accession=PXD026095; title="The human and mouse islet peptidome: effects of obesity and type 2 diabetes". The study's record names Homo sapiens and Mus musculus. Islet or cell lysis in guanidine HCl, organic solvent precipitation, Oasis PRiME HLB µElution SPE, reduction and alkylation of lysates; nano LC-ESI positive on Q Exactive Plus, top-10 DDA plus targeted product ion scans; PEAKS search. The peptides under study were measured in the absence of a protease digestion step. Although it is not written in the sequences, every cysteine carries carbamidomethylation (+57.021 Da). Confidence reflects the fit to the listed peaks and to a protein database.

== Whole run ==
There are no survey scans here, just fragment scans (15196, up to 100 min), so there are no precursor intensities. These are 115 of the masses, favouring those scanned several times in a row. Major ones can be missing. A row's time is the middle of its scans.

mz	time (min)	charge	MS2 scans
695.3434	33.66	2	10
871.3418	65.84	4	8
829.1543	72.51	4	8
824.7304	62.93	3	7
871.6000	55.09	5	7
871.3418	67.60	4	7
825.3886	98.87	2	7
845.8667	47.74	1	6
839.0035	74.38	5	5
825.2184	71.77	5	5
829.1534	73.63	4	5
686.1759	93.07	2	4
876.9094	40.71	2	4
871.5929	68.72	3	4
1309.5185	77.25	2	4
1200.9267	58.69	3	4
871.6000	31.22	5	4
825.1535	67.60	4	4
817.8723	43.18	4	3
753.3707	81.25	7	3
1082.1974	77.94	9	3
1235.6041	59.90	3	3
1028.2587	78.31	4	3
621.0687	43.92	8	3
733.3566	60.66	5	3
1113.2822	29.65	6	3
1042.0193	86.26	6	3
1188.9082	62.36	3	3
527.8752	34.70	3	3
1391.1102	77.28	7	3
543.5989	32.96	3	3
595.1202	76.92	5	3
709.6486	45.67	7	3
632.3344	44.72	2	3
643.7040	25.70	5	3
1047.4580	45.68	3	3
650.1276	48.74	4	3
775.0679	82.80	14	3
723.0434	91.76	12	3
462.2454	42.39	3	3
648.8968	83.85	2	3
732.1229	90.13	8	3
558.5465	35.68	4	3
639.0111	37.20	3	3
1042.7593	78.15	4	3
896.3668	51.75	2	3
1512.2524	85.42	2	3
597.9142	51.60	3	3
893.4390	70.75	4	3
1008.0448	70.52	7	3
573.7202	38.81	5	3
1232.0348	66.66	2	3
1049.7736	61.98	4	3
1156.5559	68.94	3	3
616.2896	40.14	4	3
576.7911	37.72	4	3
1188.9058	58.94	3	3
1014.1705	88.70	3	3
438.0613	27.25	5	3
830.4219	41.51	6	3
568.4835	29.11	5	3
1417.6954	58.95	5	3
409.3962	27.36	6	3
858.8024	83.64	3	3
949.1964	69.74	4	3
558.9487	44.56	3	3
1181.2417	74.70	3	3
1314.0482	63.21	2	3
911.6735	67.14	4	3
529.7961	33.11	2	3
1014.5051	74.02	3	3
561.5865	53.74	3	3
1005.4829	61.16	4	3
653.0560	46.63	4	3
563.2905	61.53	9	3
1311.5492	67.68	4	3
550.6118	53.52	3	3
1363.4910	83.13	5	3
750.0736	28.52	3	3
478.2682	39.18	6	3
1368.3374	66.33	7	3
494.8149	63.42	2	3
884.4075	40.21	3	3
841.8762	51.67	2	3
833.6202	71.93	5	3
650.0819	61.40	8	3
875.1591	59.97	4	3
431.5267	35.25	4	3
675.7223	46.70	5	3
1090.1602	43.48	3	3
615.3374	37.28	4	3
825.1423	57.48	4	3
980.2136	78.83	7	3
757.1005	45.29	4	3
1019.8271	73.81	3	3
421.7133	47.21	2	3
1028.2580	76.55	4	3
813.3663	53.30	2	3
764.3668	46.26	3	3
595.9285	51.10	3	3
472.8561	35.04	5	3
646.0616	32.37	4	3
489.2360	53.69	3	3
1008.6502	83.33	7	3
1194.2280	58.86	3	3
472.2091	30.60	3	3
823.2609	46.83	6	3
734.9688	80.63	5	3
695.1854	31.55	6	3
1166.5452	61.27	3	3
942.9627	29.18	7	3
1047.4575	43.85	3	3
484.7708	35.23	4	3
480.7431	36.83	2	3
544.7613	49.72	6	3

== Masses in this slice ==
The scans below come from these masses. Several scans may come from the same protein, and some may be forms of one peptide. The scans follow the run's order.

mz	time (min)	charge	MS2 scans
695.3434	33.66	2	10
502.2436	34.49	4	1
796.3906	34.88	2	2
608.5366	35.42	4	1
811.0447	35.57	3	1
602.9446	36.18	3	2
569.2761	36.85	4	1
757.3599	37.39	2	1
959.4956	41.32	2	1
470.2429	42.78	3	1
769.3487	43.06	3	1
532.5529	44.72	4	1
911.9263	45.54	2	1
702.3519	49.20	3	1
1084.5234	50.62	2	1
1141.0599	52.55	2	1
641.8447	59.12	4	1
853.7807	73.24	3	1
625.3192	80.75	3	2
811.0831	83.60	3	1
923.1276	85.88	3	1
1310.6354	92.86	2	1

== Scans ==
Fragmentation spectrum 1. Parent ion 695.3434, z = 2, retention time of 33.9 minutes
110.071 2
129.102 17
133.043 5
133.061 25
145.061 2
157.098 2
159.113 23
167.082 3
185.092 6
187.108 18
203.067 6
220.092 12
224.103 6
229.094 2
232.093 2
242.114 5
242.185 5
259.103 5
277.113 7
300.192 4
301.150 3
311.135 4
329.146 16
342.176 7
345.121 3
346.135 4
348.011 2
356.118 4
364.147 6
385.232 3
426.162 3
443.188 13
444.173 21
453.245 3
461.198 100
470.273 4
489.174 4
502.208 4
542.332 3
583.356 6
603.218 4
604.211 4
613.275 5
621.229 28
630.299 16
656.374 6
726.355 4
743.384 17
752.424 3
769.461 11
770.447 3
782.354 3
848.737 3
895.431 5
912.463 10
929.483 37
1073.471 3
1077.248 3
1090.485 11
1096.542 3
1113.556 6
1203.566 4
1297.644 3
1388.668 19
Peptide call: SVLKNNLCPSGSN
Posterior probability: 0.99
What each peak is: immonium C(cam) at 133.043; y1 at 133.061; SG internal at 145.061; PS-CO internal at 157.098; a2 at 159.113; PS-H2O internal at 167.082; PS internal at 185.092; b2 at 187.108; y2-NH3 at 203.067; y2 at 220.092; PSG-H2O internal at 224.103; NN internal at 229.094; SGS internal at 232.093; PSG internal at 242.114; LK internal at 242.185; y3-H2O at 259.103; y3 at 277.113; b3 at 300.192; PSGS internal at 329.146; NNL internal at 342.176; CPS internal at 345.121; y4-H2O at 346.135; y4 at 364.147; b7^2+ at 385.232; y5-H2O at 443.188; y5-NH3 at 444.173; y5 at 461.198; LKNN internal at 470.273; NNLC internal at 502.208; b5 at 542.332; y6-H2O at 603.218; y6-NH3 at 604.211; y6 at 621.229; b6 at 656.374; b7-NH3 at 752.424; b7 at 769.461; b8-NH3 at 912.463; b8 at 929.483; y10-NH3 at 1073.471; y10 at 1090.485; b10-NH3 at 1096.542; b10 at 1113.556; y11 at 1203.566

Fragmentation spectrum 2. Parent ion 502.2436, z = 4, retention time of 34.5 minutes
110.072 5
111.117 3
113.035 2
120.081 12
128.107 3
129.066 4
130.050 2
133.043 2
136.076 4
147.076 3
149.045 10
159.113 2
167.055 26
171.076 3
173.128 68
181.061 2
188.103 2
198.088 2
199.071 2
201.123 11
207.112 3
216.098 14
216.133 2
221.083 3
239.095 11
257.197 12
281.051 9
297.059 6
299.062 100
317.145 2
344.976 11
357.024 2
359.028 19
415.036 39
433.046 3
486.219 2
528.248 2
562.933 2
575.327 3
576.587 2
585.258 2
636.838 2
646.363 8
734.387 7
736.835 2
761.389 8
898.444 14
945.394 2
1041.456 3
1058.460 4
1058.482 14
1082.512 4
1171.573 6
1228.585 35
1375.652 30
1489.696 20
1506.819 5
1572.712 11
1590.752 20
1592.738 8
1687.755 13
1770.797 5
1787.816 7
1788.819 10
Peptide call: SITNTNFGICHDAGRSKQ
Posterior probability: 0.99
What each peak is: immonium H at 110.072; immonium F at 120.081; y1-H2O at 129.066; y1-NH3 at 130.050; immonium C(cam) at 133.043; y1 at 147.076; a2 at 173.128; TN-CO internal at 188.103; TN-H2O internal at 198.088; b2 at 201.123; TN internal at 216.098; SK internal at 216.133; TNT internal at 317.145; y5 at 575.327; y6 at 646.363; y13-NH3^2+ at 736.835; y7 at 761.389; y8 at 898.444; y9-NH3 at 1041.456; y9 at 1058.482; y10 at 1171.573; y11 at 1228.585; y12 at 1375.652; y13 at 1489.696; y14 at 1590.752; y15-NH3 at 1687.755; y16-H2O at 1787.816; y16-NH3 at 1788.819

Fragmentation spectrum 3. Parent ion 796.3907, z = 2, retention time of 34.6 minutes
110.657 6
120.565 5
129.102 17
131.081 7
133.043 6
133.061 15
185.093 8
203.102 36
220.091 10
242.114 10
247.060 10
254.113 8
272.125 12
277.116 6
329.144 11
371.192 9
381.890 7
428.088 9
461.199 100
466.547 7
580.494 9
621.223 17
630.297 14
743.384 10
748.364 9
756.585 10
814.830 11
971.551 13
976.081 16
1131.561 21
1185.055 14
Relative to scan 1, the neutral mass is about 202.09 Da heavier. Shared peaks include scan 1's y1, y2, y3, y5 and y6. Shifted by that mass: scan 1's b7 to 971.551 (b9 here), b8 to 1131.561 (b10 here).
Peptide call: TTSVLKNNLCPSGSN
Posterior probability: 0.90
What each peak is: immonium C(cam) at 133.043; y1 at 133.061; b2-H2O at 185.093; b2 at 203.102; y2 at 220.091; PSG internal at 242.114; b3-H2O at 272.125; y3 at 277.116; PSGS internal at 329.144; b4-H2O at 371.192; y5 at 461.199; y6 at 621.223; b9 at 971.551; b10 at 1131.561

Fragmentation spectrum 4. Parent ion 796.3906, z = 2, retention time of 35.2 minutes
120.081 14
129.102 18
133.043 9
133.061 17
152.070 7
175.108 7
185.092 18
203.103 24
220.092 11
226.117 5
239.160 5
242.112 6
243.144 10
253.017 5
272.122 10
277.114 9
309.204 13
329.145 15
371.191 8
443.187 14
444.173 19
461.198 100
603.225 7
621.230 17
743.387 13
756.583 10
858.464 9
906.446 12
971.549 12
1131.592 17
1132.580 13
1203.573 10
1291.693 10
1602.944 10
Same precursor as scan 3. The peaks in common include scan 3's b2, b9, y1, y2, y3, y5 and y6.
Peptide call: TTSVLKNNLCPSGSN
Posterior probability: 0.99
What each peak is: immonium C(cam) at 133.043; y1 at 133.061; a2 at 175.108; b2-H2O at 185.092; b2 at 203.103; y2 at 220.092; PSG internal at 242.112; KN internal at 243.144; b3-H2O at 272.122; y3 at 277.114; PSGS internal at 329.145; b4-H2O at 371.191; y5-H2O at 443.187; y5-NH3 at 444.173; y5 at 461.198; y6-H2O at 603.225; y6 at 621.230; b8 at 858.464; b9 at 971.549; b10 at 1131.592; y11 at 1203.573

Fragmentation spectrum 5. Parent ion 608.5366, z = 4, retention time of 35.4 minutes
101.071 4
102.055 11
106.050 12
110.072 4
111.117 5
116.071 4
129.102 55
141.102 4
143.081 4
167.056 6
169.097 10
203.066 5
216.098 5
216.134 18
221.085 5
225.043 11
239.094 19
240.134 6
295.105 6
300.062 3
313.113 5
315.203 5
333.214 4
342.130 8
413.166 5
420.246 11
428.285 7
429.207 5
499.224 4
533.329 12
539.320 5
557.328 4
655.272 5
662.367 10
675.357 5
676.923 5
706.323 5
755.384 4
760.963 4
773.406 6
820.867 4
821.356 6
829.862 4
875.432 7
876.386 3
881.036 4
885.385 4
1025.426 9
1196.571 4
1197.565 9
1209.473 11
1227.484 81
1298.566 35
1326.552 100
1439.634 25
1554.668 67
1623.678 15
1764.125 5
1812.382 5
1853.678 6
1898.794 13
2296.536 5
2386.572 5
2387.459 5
Peptide call: KANDESNEHSDVIDSQELSKVS
Posterior probability: 0.99
What each peak is: immonium Q at 101.071; immonium E at 102.055; y1 at 106.050; immonium H at 110.072; SD internal at 203.066; SQ internal at 216.098; SK internal at 216.134; y3-H2O at 315.203; y3 at 333.214; y4 at 420.246; LSKV internal at 428.285; b4 at 429.207; y5 at 533.329; b12-NH3^2+ at 655.272; y6 at 662.367; y7-NH3 at 773.406; b15^2+ at 821.356; b16-H2O^2+ at 876.386; b16^2+ at 885.385; b9 at 1025.426; b11-H2O at 1209.473; b11 at 1227.484; a12 at 1298.566; b12 at 1326.552; b13 at 1439.634; b14 at 1554.668; b15-H2O at 1623.678; b17 at 1898.794

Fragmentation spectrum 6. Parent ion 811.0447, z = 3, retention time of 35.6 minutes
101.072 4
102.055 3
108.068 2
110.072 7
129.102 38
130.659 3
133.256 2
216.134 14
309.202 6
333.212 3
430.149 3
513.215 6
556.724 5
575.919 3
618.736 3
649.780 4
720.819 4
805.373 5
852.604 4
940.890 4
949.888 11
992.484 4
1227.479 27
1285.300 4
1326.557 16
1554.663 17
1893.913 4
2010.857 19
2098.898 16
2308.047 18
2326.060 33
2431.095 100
Same neutral mass as scan 5, in a different charge state and at about the same time. Shared peaks include that scan's b11, b12, b14 and y3.
Peptide call: KANDESNEHSDVIDSQELSKVS
Posterior probability: 0.90
What each peak is: immonium E at 102.055; immonium H at 110.072; SK internal at 216.134; y3 at 333.212; b9^2+ at 513.215; b10^2+ at 556.724; precursor-NH3^3+ at 805.373; b17-H2O^2+ at 940.890; b17^2+ at 949.888; y9 at 992.484; b11 at 1227.479; b12 at 1326.557; b14 at 1554.663; b19 at 2098.898; b21-H2O at 2308.047; b21 at 2326.060; precursor at 2431.095

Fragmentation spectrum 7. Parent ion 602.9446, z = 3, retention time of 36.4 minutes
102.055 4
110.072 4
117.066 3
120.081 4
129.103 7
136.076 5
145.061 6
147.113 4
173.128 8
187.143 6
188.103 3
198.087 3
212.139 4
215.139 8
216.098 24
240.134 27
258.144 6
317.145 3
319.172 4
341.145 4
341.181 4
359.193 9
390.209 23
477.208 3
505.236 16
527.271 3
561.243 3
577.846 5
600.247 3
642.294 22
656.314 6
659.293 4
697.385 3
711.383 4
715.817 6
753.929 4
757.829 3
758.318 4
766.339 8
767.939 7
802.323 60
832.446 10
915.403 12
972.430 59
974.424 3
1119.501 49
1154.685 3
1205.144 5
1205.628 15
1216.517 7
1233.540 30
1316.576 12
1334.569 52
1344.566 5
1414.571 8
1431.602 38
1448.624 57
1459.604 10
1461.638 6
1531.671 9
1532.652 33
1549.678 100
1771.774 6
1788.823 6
Peptide call: GSITNTNFGICHDAGRS
Posterior probability: 0.99
What each peak is: immonium H at 110.072; a2 at 117.066; immonium F at 120.081; b2 at 145.061; IT-CO internal at 187.143; TN-CO internal at 188.103; TN-H2O internal at 198.087; IT internal at 215.139; TN internal at 216.098; b3-H2O at 240.134; b3 at 258.144; TNT internal at 317.145; y3 at 319.172; b4-H2O at 341.181; b4 at 359.193; y4 at 390.209; NTNF internal at 477.208; y5 at 505.236; y6 at 642.294; y13-H2O^2+ at 715.817; y14-H2O^2+ at 766.339; y7 at 802.323; y8 at 915.403; y9 at 972.430; y10 at 1119.501; y11-NH3 at 1216.517; y11 at 1233.540; y12-H2O at 1316.576; y13-NH3 at 1431.602; y13 at 1448.624; y14-H2O at 1531.671; y14-NH3 at 1532.652; y14 at 1549.678

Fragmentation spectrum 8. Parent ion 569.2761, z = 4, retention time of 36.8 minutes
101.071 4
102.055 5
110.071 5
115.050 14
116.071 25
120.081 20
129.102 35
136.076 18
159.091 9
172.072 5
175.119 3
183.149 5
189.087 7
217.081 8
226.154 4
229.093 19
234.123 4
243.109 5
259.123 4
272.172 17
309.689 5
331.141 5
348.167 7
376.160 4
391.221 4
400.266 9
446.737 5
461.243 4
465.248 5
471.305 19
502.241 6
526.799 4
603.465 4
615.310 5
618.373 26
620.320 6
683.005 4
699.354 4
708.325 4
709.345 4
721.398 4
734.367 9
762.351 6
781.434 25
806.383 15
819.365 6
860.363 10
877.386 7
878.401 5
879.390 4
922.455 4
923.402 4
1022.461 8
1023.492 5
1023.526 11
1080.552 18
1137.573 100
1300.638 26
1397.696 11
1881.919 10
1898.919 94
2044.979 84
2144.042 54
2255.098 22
Peptide call: GGNFGGRSSGPYGGGGQYFAKPR
Posterior probability: 0.99
What each peak is: immonium Q at 101.071; b2 at 115.050; immonium F at 120.081; immonium Y at 136.076; GN internal at 172.072; y1 at 175.119; KP internal at 226.154; b3 at 229.093; GGQ internal at 243.109; y2 at 272.172; y5^2+ at 309.689; a4 at 348.167; b4 at 376.160; y6^2+ at 391.221; y3 at 400.266; y7-NH3^2+ at 446.737; y4 at 471.305; y5 at 618.373; y13^2+ at 699.354; y6 at 781.434; y16-NH3^2+ at 806.383; b10-NH3 at 860.363; b10 at 877.386; y20^2+ at 1023.492; y9 at 1023.526; y10 at 1080.552; y11 at 1137.573; y12 at 1300.638; y13 at 1397.696; y19-NH3 at 1881.919; y19 at 1898.919

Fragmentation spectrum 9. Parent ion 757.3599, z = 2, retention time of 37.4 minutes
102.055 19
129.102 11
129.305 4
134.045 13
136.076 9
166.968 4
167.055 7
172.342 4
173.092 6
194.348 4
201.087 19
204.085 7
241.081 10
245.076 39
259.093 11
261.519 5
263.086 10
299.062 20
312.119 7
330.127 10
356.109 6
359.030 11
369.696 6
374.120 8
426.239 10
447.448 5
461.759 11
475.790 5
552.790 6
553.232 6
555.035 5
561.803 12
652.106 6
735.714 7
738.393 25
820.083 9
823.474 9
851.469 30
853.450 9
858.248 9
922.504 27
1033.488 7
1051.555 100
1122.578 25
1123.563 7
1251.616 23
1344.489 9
Peptide call: RPLNEQIAEAEED
Posterior probability: 0.99
What each peak is: immonium E at 102.055; y1 at 134.045; AE-CO internal at 173.092; AE internal at 201.087; EE-H2O internal at 241.081; y2-H2O at 245.076; EE internal at 259.093; y2 at 263.086; EAE-H2O internal at 312.119; EAE internal at 330.127; b6^2+ at 369.696; y3-H2O at 374.120; b7^2+ at 426.239; b8^2+ at 461.759; b10-H2O^2+ at 552.790; b10^2+ at 561.803; b6 at 738.393; a7 at 823.474; b7 at 851.469; b8 at 922.504; b9 at 1051.555; b10 at 1122.578; b11 at 1251.616

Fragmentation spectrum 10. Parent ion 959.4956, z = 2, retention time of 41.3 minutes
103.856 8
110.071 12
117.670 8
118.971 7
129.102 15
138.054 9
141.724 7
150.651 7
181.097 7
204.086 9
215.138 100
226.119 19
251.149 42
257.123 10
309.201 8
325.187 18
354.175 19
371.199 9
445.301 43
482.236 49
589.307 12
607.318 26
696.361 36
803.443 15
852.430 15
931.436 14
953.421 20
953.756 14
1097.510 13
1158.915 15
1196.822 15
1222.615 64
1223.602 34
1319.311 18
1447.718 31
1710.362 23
Peptide call: HIPTSAPVYQQPQQQPV
Posterior probability: 0.90
What each peak is: immonium H at 110.071; y2 at 215.138; QP internal at 226.119; b2 at 251.149; QQ internal at 257.123; y3-H2O at 325.187; QQP internal at 354.175; QQPQ internal at 482.236; b6-H2O at 589.307; b6 at 607.318; y6 at 696.361; b8 at 803.443; b15^2+ at 852.430; b11 at 1222.615; b13 at 1447.718

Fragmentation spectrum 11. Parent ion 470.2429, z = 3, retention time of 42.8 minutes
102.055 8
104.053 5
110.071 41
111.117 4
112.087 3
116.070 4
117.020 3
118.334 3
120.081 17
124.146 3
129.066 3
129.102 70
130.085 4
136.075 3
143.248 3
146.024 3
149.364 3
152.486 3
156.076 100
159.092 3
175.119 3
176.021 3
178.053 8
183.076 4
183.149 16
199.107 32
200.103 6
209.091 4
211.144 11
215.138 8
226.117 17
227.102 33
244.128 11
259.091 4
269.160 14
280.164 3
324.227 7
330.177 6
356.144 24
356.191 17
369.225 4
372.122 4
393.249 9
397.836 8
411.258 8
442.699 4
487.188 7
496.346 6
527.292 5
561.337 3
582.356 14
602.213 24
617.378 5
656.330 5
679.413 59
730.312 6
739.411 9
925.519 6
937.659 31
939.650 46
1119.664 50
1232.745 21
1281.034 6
Peptide call: PEEMDKPLISLH
Posterior probability: 0.99
What each peak is: immonium E at 102.055; immonium M at 104.053; immonium H at 110.071; y1 at 156.076; PL-CO internal at 183.149; a2 at 199.107; b2-H2O at 209.091; PL internal at 211.144; b2 at 227.102; DK internal at 244.128; EE internal at 259.091; y2 at 269.160; PLI internal at 324.227; b3 at 356.144; y3 at 356.191; PLIS internal at 411.258; b4 at 487.188; y9^2+ at 527.292; y5 at 582.356; b5 at 602.213; y11^2+ at 656.330; y6 at 679.413; b6 at 730.312

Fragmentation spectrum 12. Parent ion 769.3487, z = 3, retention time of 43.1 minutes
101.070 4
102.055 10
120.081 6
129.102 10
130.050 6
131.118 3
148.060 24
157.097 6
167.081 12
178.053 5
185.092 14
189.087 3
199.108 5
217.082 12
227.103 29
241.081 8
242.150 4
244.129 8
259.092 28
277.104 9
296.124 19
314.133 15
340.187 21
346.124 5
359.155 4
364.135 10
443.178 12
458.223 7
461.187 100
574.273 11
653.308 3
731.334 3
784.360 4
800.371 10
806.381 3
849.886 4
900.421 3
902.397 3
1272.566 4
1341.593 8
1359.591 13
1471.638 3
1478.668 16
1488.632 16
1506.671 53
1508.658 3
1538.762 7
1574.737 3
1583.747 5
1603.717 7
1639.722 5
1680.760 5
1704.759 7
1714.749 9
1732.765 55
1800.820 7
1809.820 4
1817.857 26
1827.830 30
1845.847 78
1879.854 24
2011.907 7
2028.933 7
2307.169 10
Peptide call: KDDVKEGEGGQESFPELPSEE
Posterior probability: 0.99
What each peak is: immonium Q at 101.070; immonium E at 102.055; immonium F at 120.081; y1-H2O at 130.050; y1 at 148.060; PS-CO internal at 157.097; PS-H2O internal at 167.081; PS internal at 185.092; ES-CO internal at 189.087; ES internal at 217.082; b2-NH3 at 227.103; b2 at 244.129; y2-H2O at 259.092; y2 at 277.104; PSE-H2O internal at 296.124; PSE internal at 314.133; PEL internal at 340.187; y3-H2O at 346.124; b3 at 359.155; y3 at 364.135; y4-H2O at 443.178; b4 at 458.223; y4 at 461.187; y5 at 574.273; y7 at 800.371; b12 at 1272.566; b13-H2O at 1341.593; b13 at 1359.591; a14 at 1478.668; b14 at 1506.671; b15 at 1603.717; a16 at 1704.759; b16-H2O at 1714.749; b16 at 1732.765; a17 at 1817.857; b17-H2O at 1827.830; b17 at 1845.847; b19-H2O at 2011.907

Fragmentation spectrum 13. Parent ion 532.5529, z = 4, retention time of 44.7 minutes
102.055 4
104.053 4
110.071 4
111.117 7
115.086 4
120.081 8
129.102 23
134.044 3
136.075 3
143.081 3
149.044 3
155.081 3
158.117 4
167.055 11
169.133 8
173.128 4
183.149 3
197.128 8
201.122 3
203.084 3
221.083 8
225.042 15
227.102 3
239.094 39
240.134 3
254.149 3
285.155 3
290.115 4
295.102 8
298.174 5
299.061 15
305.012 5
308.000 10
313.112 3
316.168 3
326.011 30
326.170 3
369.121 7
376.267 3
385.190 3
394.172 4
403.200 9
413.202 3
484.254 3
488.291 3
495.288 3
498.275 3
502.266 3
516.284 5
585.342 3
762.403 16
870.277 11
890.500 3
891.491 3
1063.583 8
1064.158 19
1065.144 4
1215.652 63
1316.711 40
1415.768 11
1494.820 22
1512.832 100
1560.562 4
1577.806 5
Peptide call: LSAMLVPVTPEVKPKRTSSS
Posterior probability: 0.99
What each peak is: immonium E at 102.055; immonium M at 104.053; VP-CO internal at 169.133; a2 at 173.128; VP internal at 197.128; b2 at 201.122; AM internal at 203.084; PE internal at 227.102; b3-H2O at 254.149; SAM internal at 290.115; PVT internal at 298.174; AML internal at 316.168; PEV internal at 326.170; b4-H2O at 385.190; b4 at 403.200; a5 at 488.291; y9^2+ at 495.288; b5-H2O at 498.275; b5 at 516.284; y7 at 762.403; y8 at 890.500; y11 at 1215.652; y12 at 1316.711; y13 at 1415.768; y14-H2O at 1494.820; y14 at 1512.832

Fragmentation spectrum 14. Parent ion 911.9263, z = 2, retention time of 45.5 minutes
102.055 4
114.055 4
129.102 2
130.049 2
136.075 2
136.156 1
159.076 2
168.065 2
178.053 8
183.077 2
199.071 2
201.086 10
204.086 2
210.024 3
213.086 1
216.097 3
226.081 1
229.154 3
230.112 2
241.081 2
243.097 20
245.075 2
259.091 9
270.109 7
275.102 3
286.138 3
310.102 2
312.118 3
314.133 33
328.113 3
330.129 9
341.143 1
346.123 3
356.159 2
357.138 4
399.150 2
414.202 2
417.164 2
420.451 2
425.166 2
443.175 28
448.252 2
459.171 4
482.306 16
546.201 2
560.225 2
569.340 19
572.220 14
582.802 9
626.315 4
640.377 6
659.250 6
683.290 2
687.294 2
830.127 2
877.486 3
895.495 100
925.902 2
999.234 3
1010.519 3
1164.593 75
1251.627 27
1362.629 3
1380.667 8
Peptide call: [+42.0106]-AEAEESPGDPGTASPRPL
Posterior probability: 0.99
What each peak is: immonium E at 102.055; b1 at 114.055; GT internal at 159.076; EA-H2O internal at 183.077; EA internal at 201.086; DP internal at 213.086; y2 at 229.154; GTA internal at 230.112; EE-H2O internal at 241.081; b2 at 243.097; EE internal at 259.091; PGD internal at 270.109; a3 at 286.138; EAE-H2O internal at 312.118; b3 at 314.133; EES-H2O internal at 328.113; EAE internal at 330.129; EES internal at 346.123; SPGD internal at 357.138; b4-H2O at 425.166; b4 at 443.175; y9^2+ at 448.252; EAEE internal at 459.171; y4 at 482.306; y5 at 569.340; b5 at 572.220; y12^2+ at 582.802; y13^2+ at 626.315; y6 at 640.377; b6 at 659.250; y9-H2O at 877.486; y9 at 895.495; y10 at 1010.519; y12 at 1164.593; y13 at 1251.627; y14 at 1380.667

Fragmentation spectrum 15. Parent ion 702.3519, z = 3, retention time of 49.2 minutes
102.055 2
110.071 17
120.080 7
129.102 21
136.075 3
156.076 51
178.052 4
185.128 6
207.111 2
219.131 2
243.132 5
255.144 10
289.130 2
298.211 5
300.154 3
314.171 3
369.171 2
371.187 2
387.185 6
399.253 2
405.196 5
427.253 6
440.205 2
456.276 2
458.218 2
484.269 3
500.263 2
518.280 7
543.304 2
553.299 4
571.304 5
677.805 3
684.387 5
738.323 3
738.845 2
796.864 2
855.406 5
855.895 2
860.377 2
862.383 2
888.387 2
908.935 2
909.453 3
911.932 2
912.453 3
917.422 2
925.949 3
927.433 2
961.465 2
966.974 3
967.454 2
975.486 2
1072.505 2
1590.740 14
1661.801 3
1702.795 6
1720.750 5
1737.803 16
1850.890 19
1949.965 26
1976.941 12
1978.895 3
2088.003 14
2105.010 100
Peptide call: KCNTATCATQRLANFLVH
Posterior probability: 0.90
What each peak is: immonium H at 110.071; immonium F at 120.080; y1 at 156.076; y2 at 255.144; b2 at 289.130; b13^2+ at 738.845; b16-NH3^2+ at 917.422; b16^2+ at 925.949; b17-NH3^2+ at 966.974; b17^2+ at 975.486; b14 at 1590.740; b15 at 1737.803; b16 at 1850.890; b17 at 1949.965; y17 at 1976.941

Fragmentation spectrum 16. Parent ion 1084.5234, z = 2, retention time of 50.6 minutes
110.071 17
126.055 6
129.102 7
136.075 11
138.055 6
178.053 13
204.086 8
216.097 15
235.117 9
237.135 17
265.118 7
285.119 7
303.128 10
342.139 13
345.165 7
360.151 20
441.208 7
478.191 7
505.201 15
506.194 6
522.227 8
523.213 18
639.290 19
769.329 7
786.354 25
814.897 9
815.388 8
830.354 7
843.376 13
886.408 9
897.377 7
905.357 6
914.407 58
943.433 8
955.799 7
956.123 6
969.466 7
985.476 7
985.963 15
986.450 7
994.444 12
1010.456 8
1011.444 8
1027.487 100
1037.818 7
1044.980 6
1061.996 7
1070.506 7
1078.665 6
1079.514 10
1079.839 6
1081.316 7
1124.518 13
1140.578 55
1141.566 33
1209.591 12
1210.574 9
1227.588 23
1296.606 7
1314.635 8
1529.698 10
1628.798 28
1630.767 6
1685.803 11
Peptide call: VHSSNNFGAILSSTNVGSNTY-[-0.9840]
Posterior probability: 0.99
What each peak is: immonium H at 110.071; immonium Y at 136.075; TN internal at 216.097; b2 at 237.135; STN-H2O internal at 285.119; STN internal at 303.128; GSNT internal at 360.151; y5-H2O at 522.227; y5-NH3 at 523.213; b6 at 639.290; b7-NH3 at 769.329; b7 at 786.354; b16^2+ at 814.897; b8 at 843.376; a9 at 886.408; b9-NH3 at 897.377; b9 at 914.407; b20-H2O^2+ at 985.476; b20-NH3^2+ at 985.963; b10-NH3 at 1010.456; y10-NH3 at 1011.444; b10 at 1027.487; y11-NH3 at 1124.518; b11 at 1140.578; y11 at 1141.566; b12-H2O at 1209.591; b12-NH3 at 1210.574; b12 at 1227.588; b13 at 1314.635; b16 at 1628.798; b17 at 1685.803

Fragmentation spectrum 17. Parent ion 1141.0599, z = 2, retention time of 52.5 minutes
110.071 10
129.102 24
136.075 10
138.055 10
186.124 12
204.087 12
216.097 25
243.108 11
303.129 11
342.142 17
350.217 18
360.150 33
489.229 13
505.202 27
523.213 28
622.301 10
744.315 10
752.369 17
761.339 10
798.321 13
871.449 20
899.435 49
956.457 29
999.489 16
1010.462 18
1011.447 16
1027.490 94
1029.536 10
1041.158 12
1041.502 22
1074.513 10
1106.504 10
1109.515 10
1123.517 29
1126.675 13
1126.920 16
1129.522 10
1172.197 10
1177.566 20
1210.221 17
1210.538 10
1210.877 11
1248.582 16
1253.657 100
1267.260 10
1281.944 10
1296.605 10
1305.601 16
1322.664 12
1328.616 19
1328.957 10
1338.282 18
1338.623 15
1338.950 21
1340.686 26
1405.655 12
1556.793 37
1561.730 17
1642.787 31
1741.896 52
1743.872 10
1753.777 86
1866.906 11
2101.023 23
Compared with scan 16, the neutral mass is about 113.07 Da heavier. Shifted by that mass: that scan's b2 to 350.217 (b3 here), b6 to 752.369 (b7 here), b7 to 899.435 (b8 here), b8 to 956.457 (b9 here), b9 to 1027.490 (b10 here).
Peptide call: LVHSSNNFGAILSSTNVGSNTY-[-0.9840]
Posterior probability: 0.90
What each peak is: immonium H at 110.071; immonium Y at 136.075; TN internal at 216.097; STN internal at 303.129; b3 at 350.217; GSNT internal at 360.150; y5-NH3 at 523.213; b7 at 752.369; b17^2+ at 871.449; b8 at 899.435; b9 at 956.457; b10-NH3 at 1010.462; b10 at 1027.490; b12 at 1253.657; b13 at 1340.686; b17 at 1741.896; b21 at 2101.023

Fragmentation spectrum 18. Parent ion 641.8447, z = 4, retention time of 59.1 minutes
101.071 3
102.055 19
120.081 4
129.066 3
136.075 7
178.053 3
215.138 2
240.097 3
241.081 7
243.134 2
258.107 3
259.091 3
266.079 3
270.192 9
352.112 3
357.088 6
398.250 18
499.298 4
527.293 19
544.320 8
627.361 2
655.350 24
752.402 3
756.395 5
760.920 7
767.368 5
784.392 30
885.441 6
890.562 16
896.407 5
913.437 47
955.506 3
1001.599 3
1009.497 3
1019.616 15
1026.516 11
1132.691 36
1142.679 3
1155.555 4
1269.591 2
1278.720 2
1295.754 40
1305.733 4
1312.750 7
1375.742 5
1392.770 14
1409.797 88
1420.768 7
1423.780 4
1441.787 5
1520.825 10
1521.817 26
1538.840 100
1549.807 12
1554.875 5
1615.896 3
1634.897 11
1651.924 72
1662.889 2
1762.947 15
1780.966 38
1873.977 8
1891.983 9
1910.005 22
Peptide call: RLQEQEELENYIEHVLLRRP
Posterior probability: 0.99
What each peak is: immonium Q at 101.071; immonium E at 102.055; immonium Y at 136.075; EL-CO internal at 215.138; QE-H2O internal at 240.097; EE-H2O internal at 241.081; EL internal at 243.134; QE internal at 258.107; EE internal at 259.091; b2 at 270.192; b3 at 398.250; a4 at 499.298; b4 at 527.293; b5 at 655.350; a6 at 756.395; y12-H2O^2+ at 760.920; b6-NH3 at 767.368; b6 at 784.392; a7 at 885.441; y7 at 890.562; b7-NH3 at 896.407; b7 at 913.437; y15^2+ at 955.506; y8-H2O at 1001.599; b8-NH3 at 1009.497; y8 at 1019.616; b8 at 1026.516; y9 at 1132.691; b9 at 1155.555; y10-NH3 at 1278.720; y10 at 1295.754; y11-NH3 at 1392.770; y11 at 1409.797; y12-H2O at 1520.825; y12-NH3 at 1521.817; y12 at 1538.840; y13-NH3 at 1634.897; y13 at 1651.924; y14-H2O at 1762.947; y14 at 1780.966; y15-H2O at 1891.983; y15 at 1910.005

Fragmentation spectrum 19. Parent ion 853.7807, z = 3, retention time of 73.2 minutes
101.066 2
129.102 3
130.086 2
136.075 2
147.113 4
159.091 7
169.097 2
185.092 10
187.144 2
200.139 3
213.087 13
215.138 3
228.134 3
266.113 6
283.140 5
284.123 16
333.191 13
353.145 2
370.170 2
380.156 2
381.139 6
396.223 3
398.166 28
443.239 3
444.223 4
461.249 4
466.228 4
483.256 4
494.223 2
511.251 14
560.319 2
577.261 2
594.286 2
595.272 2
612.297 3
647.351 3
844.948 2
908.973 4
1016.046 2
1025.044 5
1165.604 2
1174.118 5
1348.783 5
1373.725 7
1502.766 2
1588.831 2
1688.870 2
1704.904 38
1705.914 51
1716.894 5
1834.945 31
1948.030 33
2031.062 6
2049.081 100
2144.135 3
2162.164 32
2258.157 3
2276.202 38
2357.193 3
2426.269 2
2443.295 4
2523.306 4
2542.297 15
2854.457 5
Peptide call: DPANITLEPMEIRTFLASVQWK
Posterior probability: 0.99
What each peak is: y1-H2O at 129.102; y1-NH3 at 130.086; y1 at 147.113; immonium W at 159.091; PA internal at 169.097; a2 at 185.092; IT-CO internal at 187.144; NI-CO internal at 200.139; b2 at 213.087; IT internal at 215.138; NI internal at 228.134; b3-H2O at 266.113; PAN internal at 283.140; b3 at 284.123; y2 at 333.191; a4 at 370.170; b4-H2O at 380.156; b4-NH3 at 381.139; PANI internal at 396.223; b4 at 398.166; y3-H2O at 443.239; y3-NH3 at 444.223; y3 at 461.249; a5 at 483.256; b5-NH3 at 494.223; b5 at 511.251; y4 at 560.319; b6-H2O at 594.286; b6-NH3 at 595.272; b6 at 612.297; y5 at 647.351; y14-NH3^2+ at 844.948; y15-H2O^2+ at 908.973; y17-H2O^2+ at 1016.046; y17^2+ at 1025.044; y20-NH3^2+ at 1165.604; y20^2+ at 1174.118; y11 at 1348.783; y14-NH3 at 1688.870; y14 at 1705.914; y15 at 1834.945; y16 at 1948.030; y17-H2O at 2031.062; y17 at 2049.081; y18-H2O at 2144.135; y18 at 2162.164; y19 at 2276.202; y21-H2O at 2426.269

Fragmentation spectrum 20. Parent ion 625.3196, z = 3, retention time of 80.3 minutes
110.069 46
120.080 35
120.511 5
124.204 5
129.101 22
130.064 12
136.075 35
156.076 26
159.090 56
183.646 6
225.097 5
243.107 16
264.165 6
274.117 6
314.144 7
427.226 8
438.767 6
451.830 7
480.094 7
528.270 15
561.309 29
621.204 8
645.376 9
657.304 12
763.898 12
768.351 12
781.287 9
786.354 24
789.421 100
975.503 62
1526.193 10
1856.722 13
Peptide call: RVSAFIDWIEETIASH
Posterior probability: 0.99
What each peak is: immonium H at 110.069; b2-NH3^2+ at 120.080; y1 at 156.076; immonium W at 159.090; y2-H2O at 225.097; y2 at 243.107; y3 at 314.144; y4 at 427.226; y5 at 528.270; b5 at 561.309; y7-H2O at 768.351; y7 at 786.354; b7 at 789.421; b8 at 975.503

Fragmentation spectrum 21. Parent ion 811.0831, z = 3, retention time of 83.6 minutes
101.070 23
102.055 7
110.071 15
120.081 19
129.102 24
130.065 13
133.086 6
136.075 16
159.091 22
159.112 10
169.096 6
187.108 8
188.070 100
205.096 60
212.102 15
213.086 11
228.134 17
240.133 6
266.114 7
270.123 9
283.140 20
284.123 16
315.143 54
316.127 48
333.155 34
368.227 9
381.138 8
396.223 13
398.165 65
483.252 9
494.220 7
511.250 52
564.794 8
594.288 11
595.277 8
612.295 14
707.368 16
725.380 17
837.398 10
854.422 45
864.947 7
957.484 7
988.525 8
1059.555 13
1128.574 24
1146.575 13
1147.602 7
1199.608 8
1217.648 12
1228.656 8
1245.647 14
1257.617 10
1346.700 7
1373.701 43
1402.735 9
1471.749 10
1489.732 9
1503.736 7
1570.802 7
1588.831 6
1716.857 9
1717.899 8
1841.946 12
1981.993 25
Against scan 19, the neutral mass is about 128.09 Da lighter. Recurring here: scan 19's b2, b3, b4, b5 and b6. Moved by the same mass: that scan's y2 to 205.096 (y1 here), y3 to 333.155 (y2 here).
Peptide call: DPANITLEPMEIRTFLASVQW
Posterior probability: 0.99
What each peak is: immonium Q at 101.070; immonium E at 102.055; immonium F at 120.081; immonium W at 159.091; SV-CO internal at 159.112; PA internal at 169.096; SV internal at 187.108; y1 at 205.096; b2 at 213.086; NI internal at 228.134; b3-H2O at 266.114; PAN internal at 283.140; b3 at 284.123; y2-H2O at 315.143; y2-NH3 at 316.127; y2 at 333.155; b4-NH3 at 381.138; PANI internal at 396.223; b4 at 398.165; a5 at 483.252; b5-NH3 at 494.220; b5 at 511.250; b6-H2O at 594.288; b6 at 612.295; b7-H2O at 707.368; b7 at 725.380; b8-NH3 at 837.398; b8 at 854.422; b16 at 1841.946; b18-H2O at 1981.993

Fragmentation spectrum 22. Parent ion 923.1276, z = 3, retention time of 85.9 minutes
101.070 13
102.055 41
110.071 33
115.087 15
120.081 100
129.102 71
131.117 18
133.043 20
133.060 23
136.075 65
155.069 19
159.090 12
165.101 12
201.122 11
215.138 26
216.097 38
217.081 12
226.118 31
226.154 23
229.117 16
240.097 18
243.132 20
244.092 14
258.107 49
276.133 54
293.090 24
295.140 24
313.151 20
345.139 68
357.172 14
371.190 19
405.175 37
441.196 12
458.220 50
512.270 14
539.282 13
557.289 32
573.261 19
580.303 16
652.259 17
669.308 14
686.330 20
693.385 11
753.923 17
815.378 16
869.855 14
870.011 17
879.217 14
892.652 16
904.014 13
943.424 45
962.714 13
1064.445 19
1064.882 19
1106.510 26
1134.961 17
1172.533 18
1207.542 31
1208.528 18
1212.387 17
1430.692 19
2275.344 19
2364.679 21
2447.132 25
Peptide call: TNEIVEEQYTPQSLATLESVFQEL-[-0.9840]
Posterior probability: 0.90
What each peak is: immonium Q at 101.070; immonium E at 102.055; immonium F at 120.081; y1 at 131.117; immonium Y at 136.075; b2 at 216.097; PQS-H2O internal at 295.140; PQS internal at 313.151; b3 at 345.139; y3-NH3 at 371.190; FQE internal at 405.175; b4-NH3 at 441.196; b4 at 458.220; b5-H2O at 539.282; b5 at 557.289; b6-NH3 at 669.308; b6 at 686.330; b7 at 815.378; b8 at 943.424; b9 at 1106.510; b10 at 1207.542

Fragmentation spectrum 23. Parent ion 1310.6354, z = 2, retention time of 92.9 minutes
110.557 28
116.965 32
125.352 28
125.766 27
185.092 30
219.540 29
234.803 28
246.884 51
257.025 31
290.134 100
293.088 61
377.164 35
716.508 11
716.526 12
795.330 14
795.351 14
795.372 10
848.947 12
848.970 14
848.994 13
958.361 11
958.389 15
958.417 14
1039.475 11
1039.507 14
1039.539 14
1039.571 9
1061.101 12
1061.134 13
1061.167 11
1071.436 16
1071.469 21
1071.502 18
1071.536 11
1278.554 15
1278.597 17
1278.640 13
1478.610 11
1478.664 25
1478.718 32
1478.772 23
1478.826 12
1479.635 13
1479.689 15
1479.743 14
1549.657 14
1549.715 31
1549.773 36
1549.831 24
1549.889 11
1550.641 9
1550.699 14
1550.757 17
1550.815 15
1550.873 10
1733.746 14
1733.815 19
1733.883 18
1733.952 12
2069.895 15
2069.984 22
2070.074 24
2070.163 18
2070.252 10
Peptide call: SDPSEELEALASLLQELRDFSPSS
Posterior probability: 0.90
What each peak is: y3 at 290.134; y4 at 377.164; y7 at 795.372; b9 at 958.389; b10 at 1071.469; y11 at 1278.640; y13 at 1478.772; y14 at 1549.773; y16 at 1733.883

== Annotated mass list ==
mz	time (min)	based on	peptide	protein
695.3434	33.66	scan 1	SVLKNNLCPSGSN	CD81
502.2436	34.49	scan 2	SITNTNFGICHDAGRSKQ	CLPS
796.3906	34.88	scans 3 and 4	TTSVLKNNLCPSGSN	CD81
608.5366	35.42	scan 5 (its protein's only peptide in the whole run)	KANDESNEHSDVIDSQELSKVS	SPP1 (rests on one peptide)
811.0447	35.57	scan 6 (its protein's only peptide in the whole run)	KANDESNEHSDVIDSQELSKVS	SPP1 (rests on one peptide)
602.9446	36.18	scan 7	GSITNTNFGICHDAGRS	CLPS
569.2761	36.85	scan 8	GGNFGGRSSGPYGGGGQYFAKPR	HNRNPA1
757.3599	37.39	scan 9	RPLNEQIAEAEED	SCG3
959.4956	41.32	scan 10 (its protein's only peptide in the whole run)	HIPTSAPVYQQPQQQPV	LASP1 (rests on one peptide)
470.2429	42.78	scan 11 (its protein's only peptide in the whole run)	PEEMDKPLISLH	STEAP3 (rests on one peptide)
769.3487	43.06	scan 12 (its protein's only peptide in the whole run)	KDDVKEGEGGQESFPELPSEE	NIBAN1 (rests on one peptide)
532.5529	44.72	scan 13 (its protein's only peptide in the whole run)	LSAMLVPVTPEVKPKRTSSS	HMGN5 (rests on one peptide)
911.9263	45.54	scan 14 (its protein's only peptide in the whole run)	[+42.0106]-AEAEESPGDPGTASPRPL	YIPF6 (rests on one peptide)
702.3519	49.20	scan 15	KCNTATCATQRLANFLVH	IAPP
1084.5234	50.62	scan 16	VHSSNNFGAILSSTNVGSNTY-[-0.9840]	IAPP
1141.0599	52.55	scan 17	LVHSSNNFGAILSSTNVGSNTY-[-0.9840]	IAPP
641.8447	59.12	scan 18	RLQEQEELENYIEHVLLRRP	VGF
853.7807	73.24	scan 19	DPANITLEPMEIRTFLASVQWK	MAN2B1
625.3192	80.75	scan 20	RVSAFIDWIEETIASH	CELA3A (or a close relative)
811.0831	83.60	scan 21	DPANITLEPMEIRTFLASVQW	MAN2B1
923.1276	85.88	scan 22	TNEIVEEQYTPQSLATLESVFQEL-[-0.9840]	SCG2
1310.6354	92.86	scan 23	SDPSEELEALASLLQELRDFSPSS	VGF

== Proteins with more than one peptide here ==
- Scans 1, 3 and 4: 2 peptides of CD81 antigen (CD81, P60033, Homo sapiens). These scans cover residues 166-180 of its 236 residues.
- Scans 2 and 7: 2 peptides of Colipase (CLPS, P04118, Homo sapiens). These scans cover residues 94-112 of its 112 residues.
- Scans 15, 16 and 17: 3 peptides of Islet amyloid polypeptide (IAPP, P10997, Homo sapiens). These scans cover residues 34-70 of its 89 residues.
- Scans 18 and 23: 2 peptides of Neurosecretory protein VGF (VGF, O15240, Homo sapiens). These scans cover residues 150-173 and 596-615 of its 615 residues.
- Scans 19 and 21: 2 peptides of Lysosomal alpha-mannosidase (MAN2B1, O00754, Homo sapiens). These scans cover residues 986-1007 of its 1011 residues.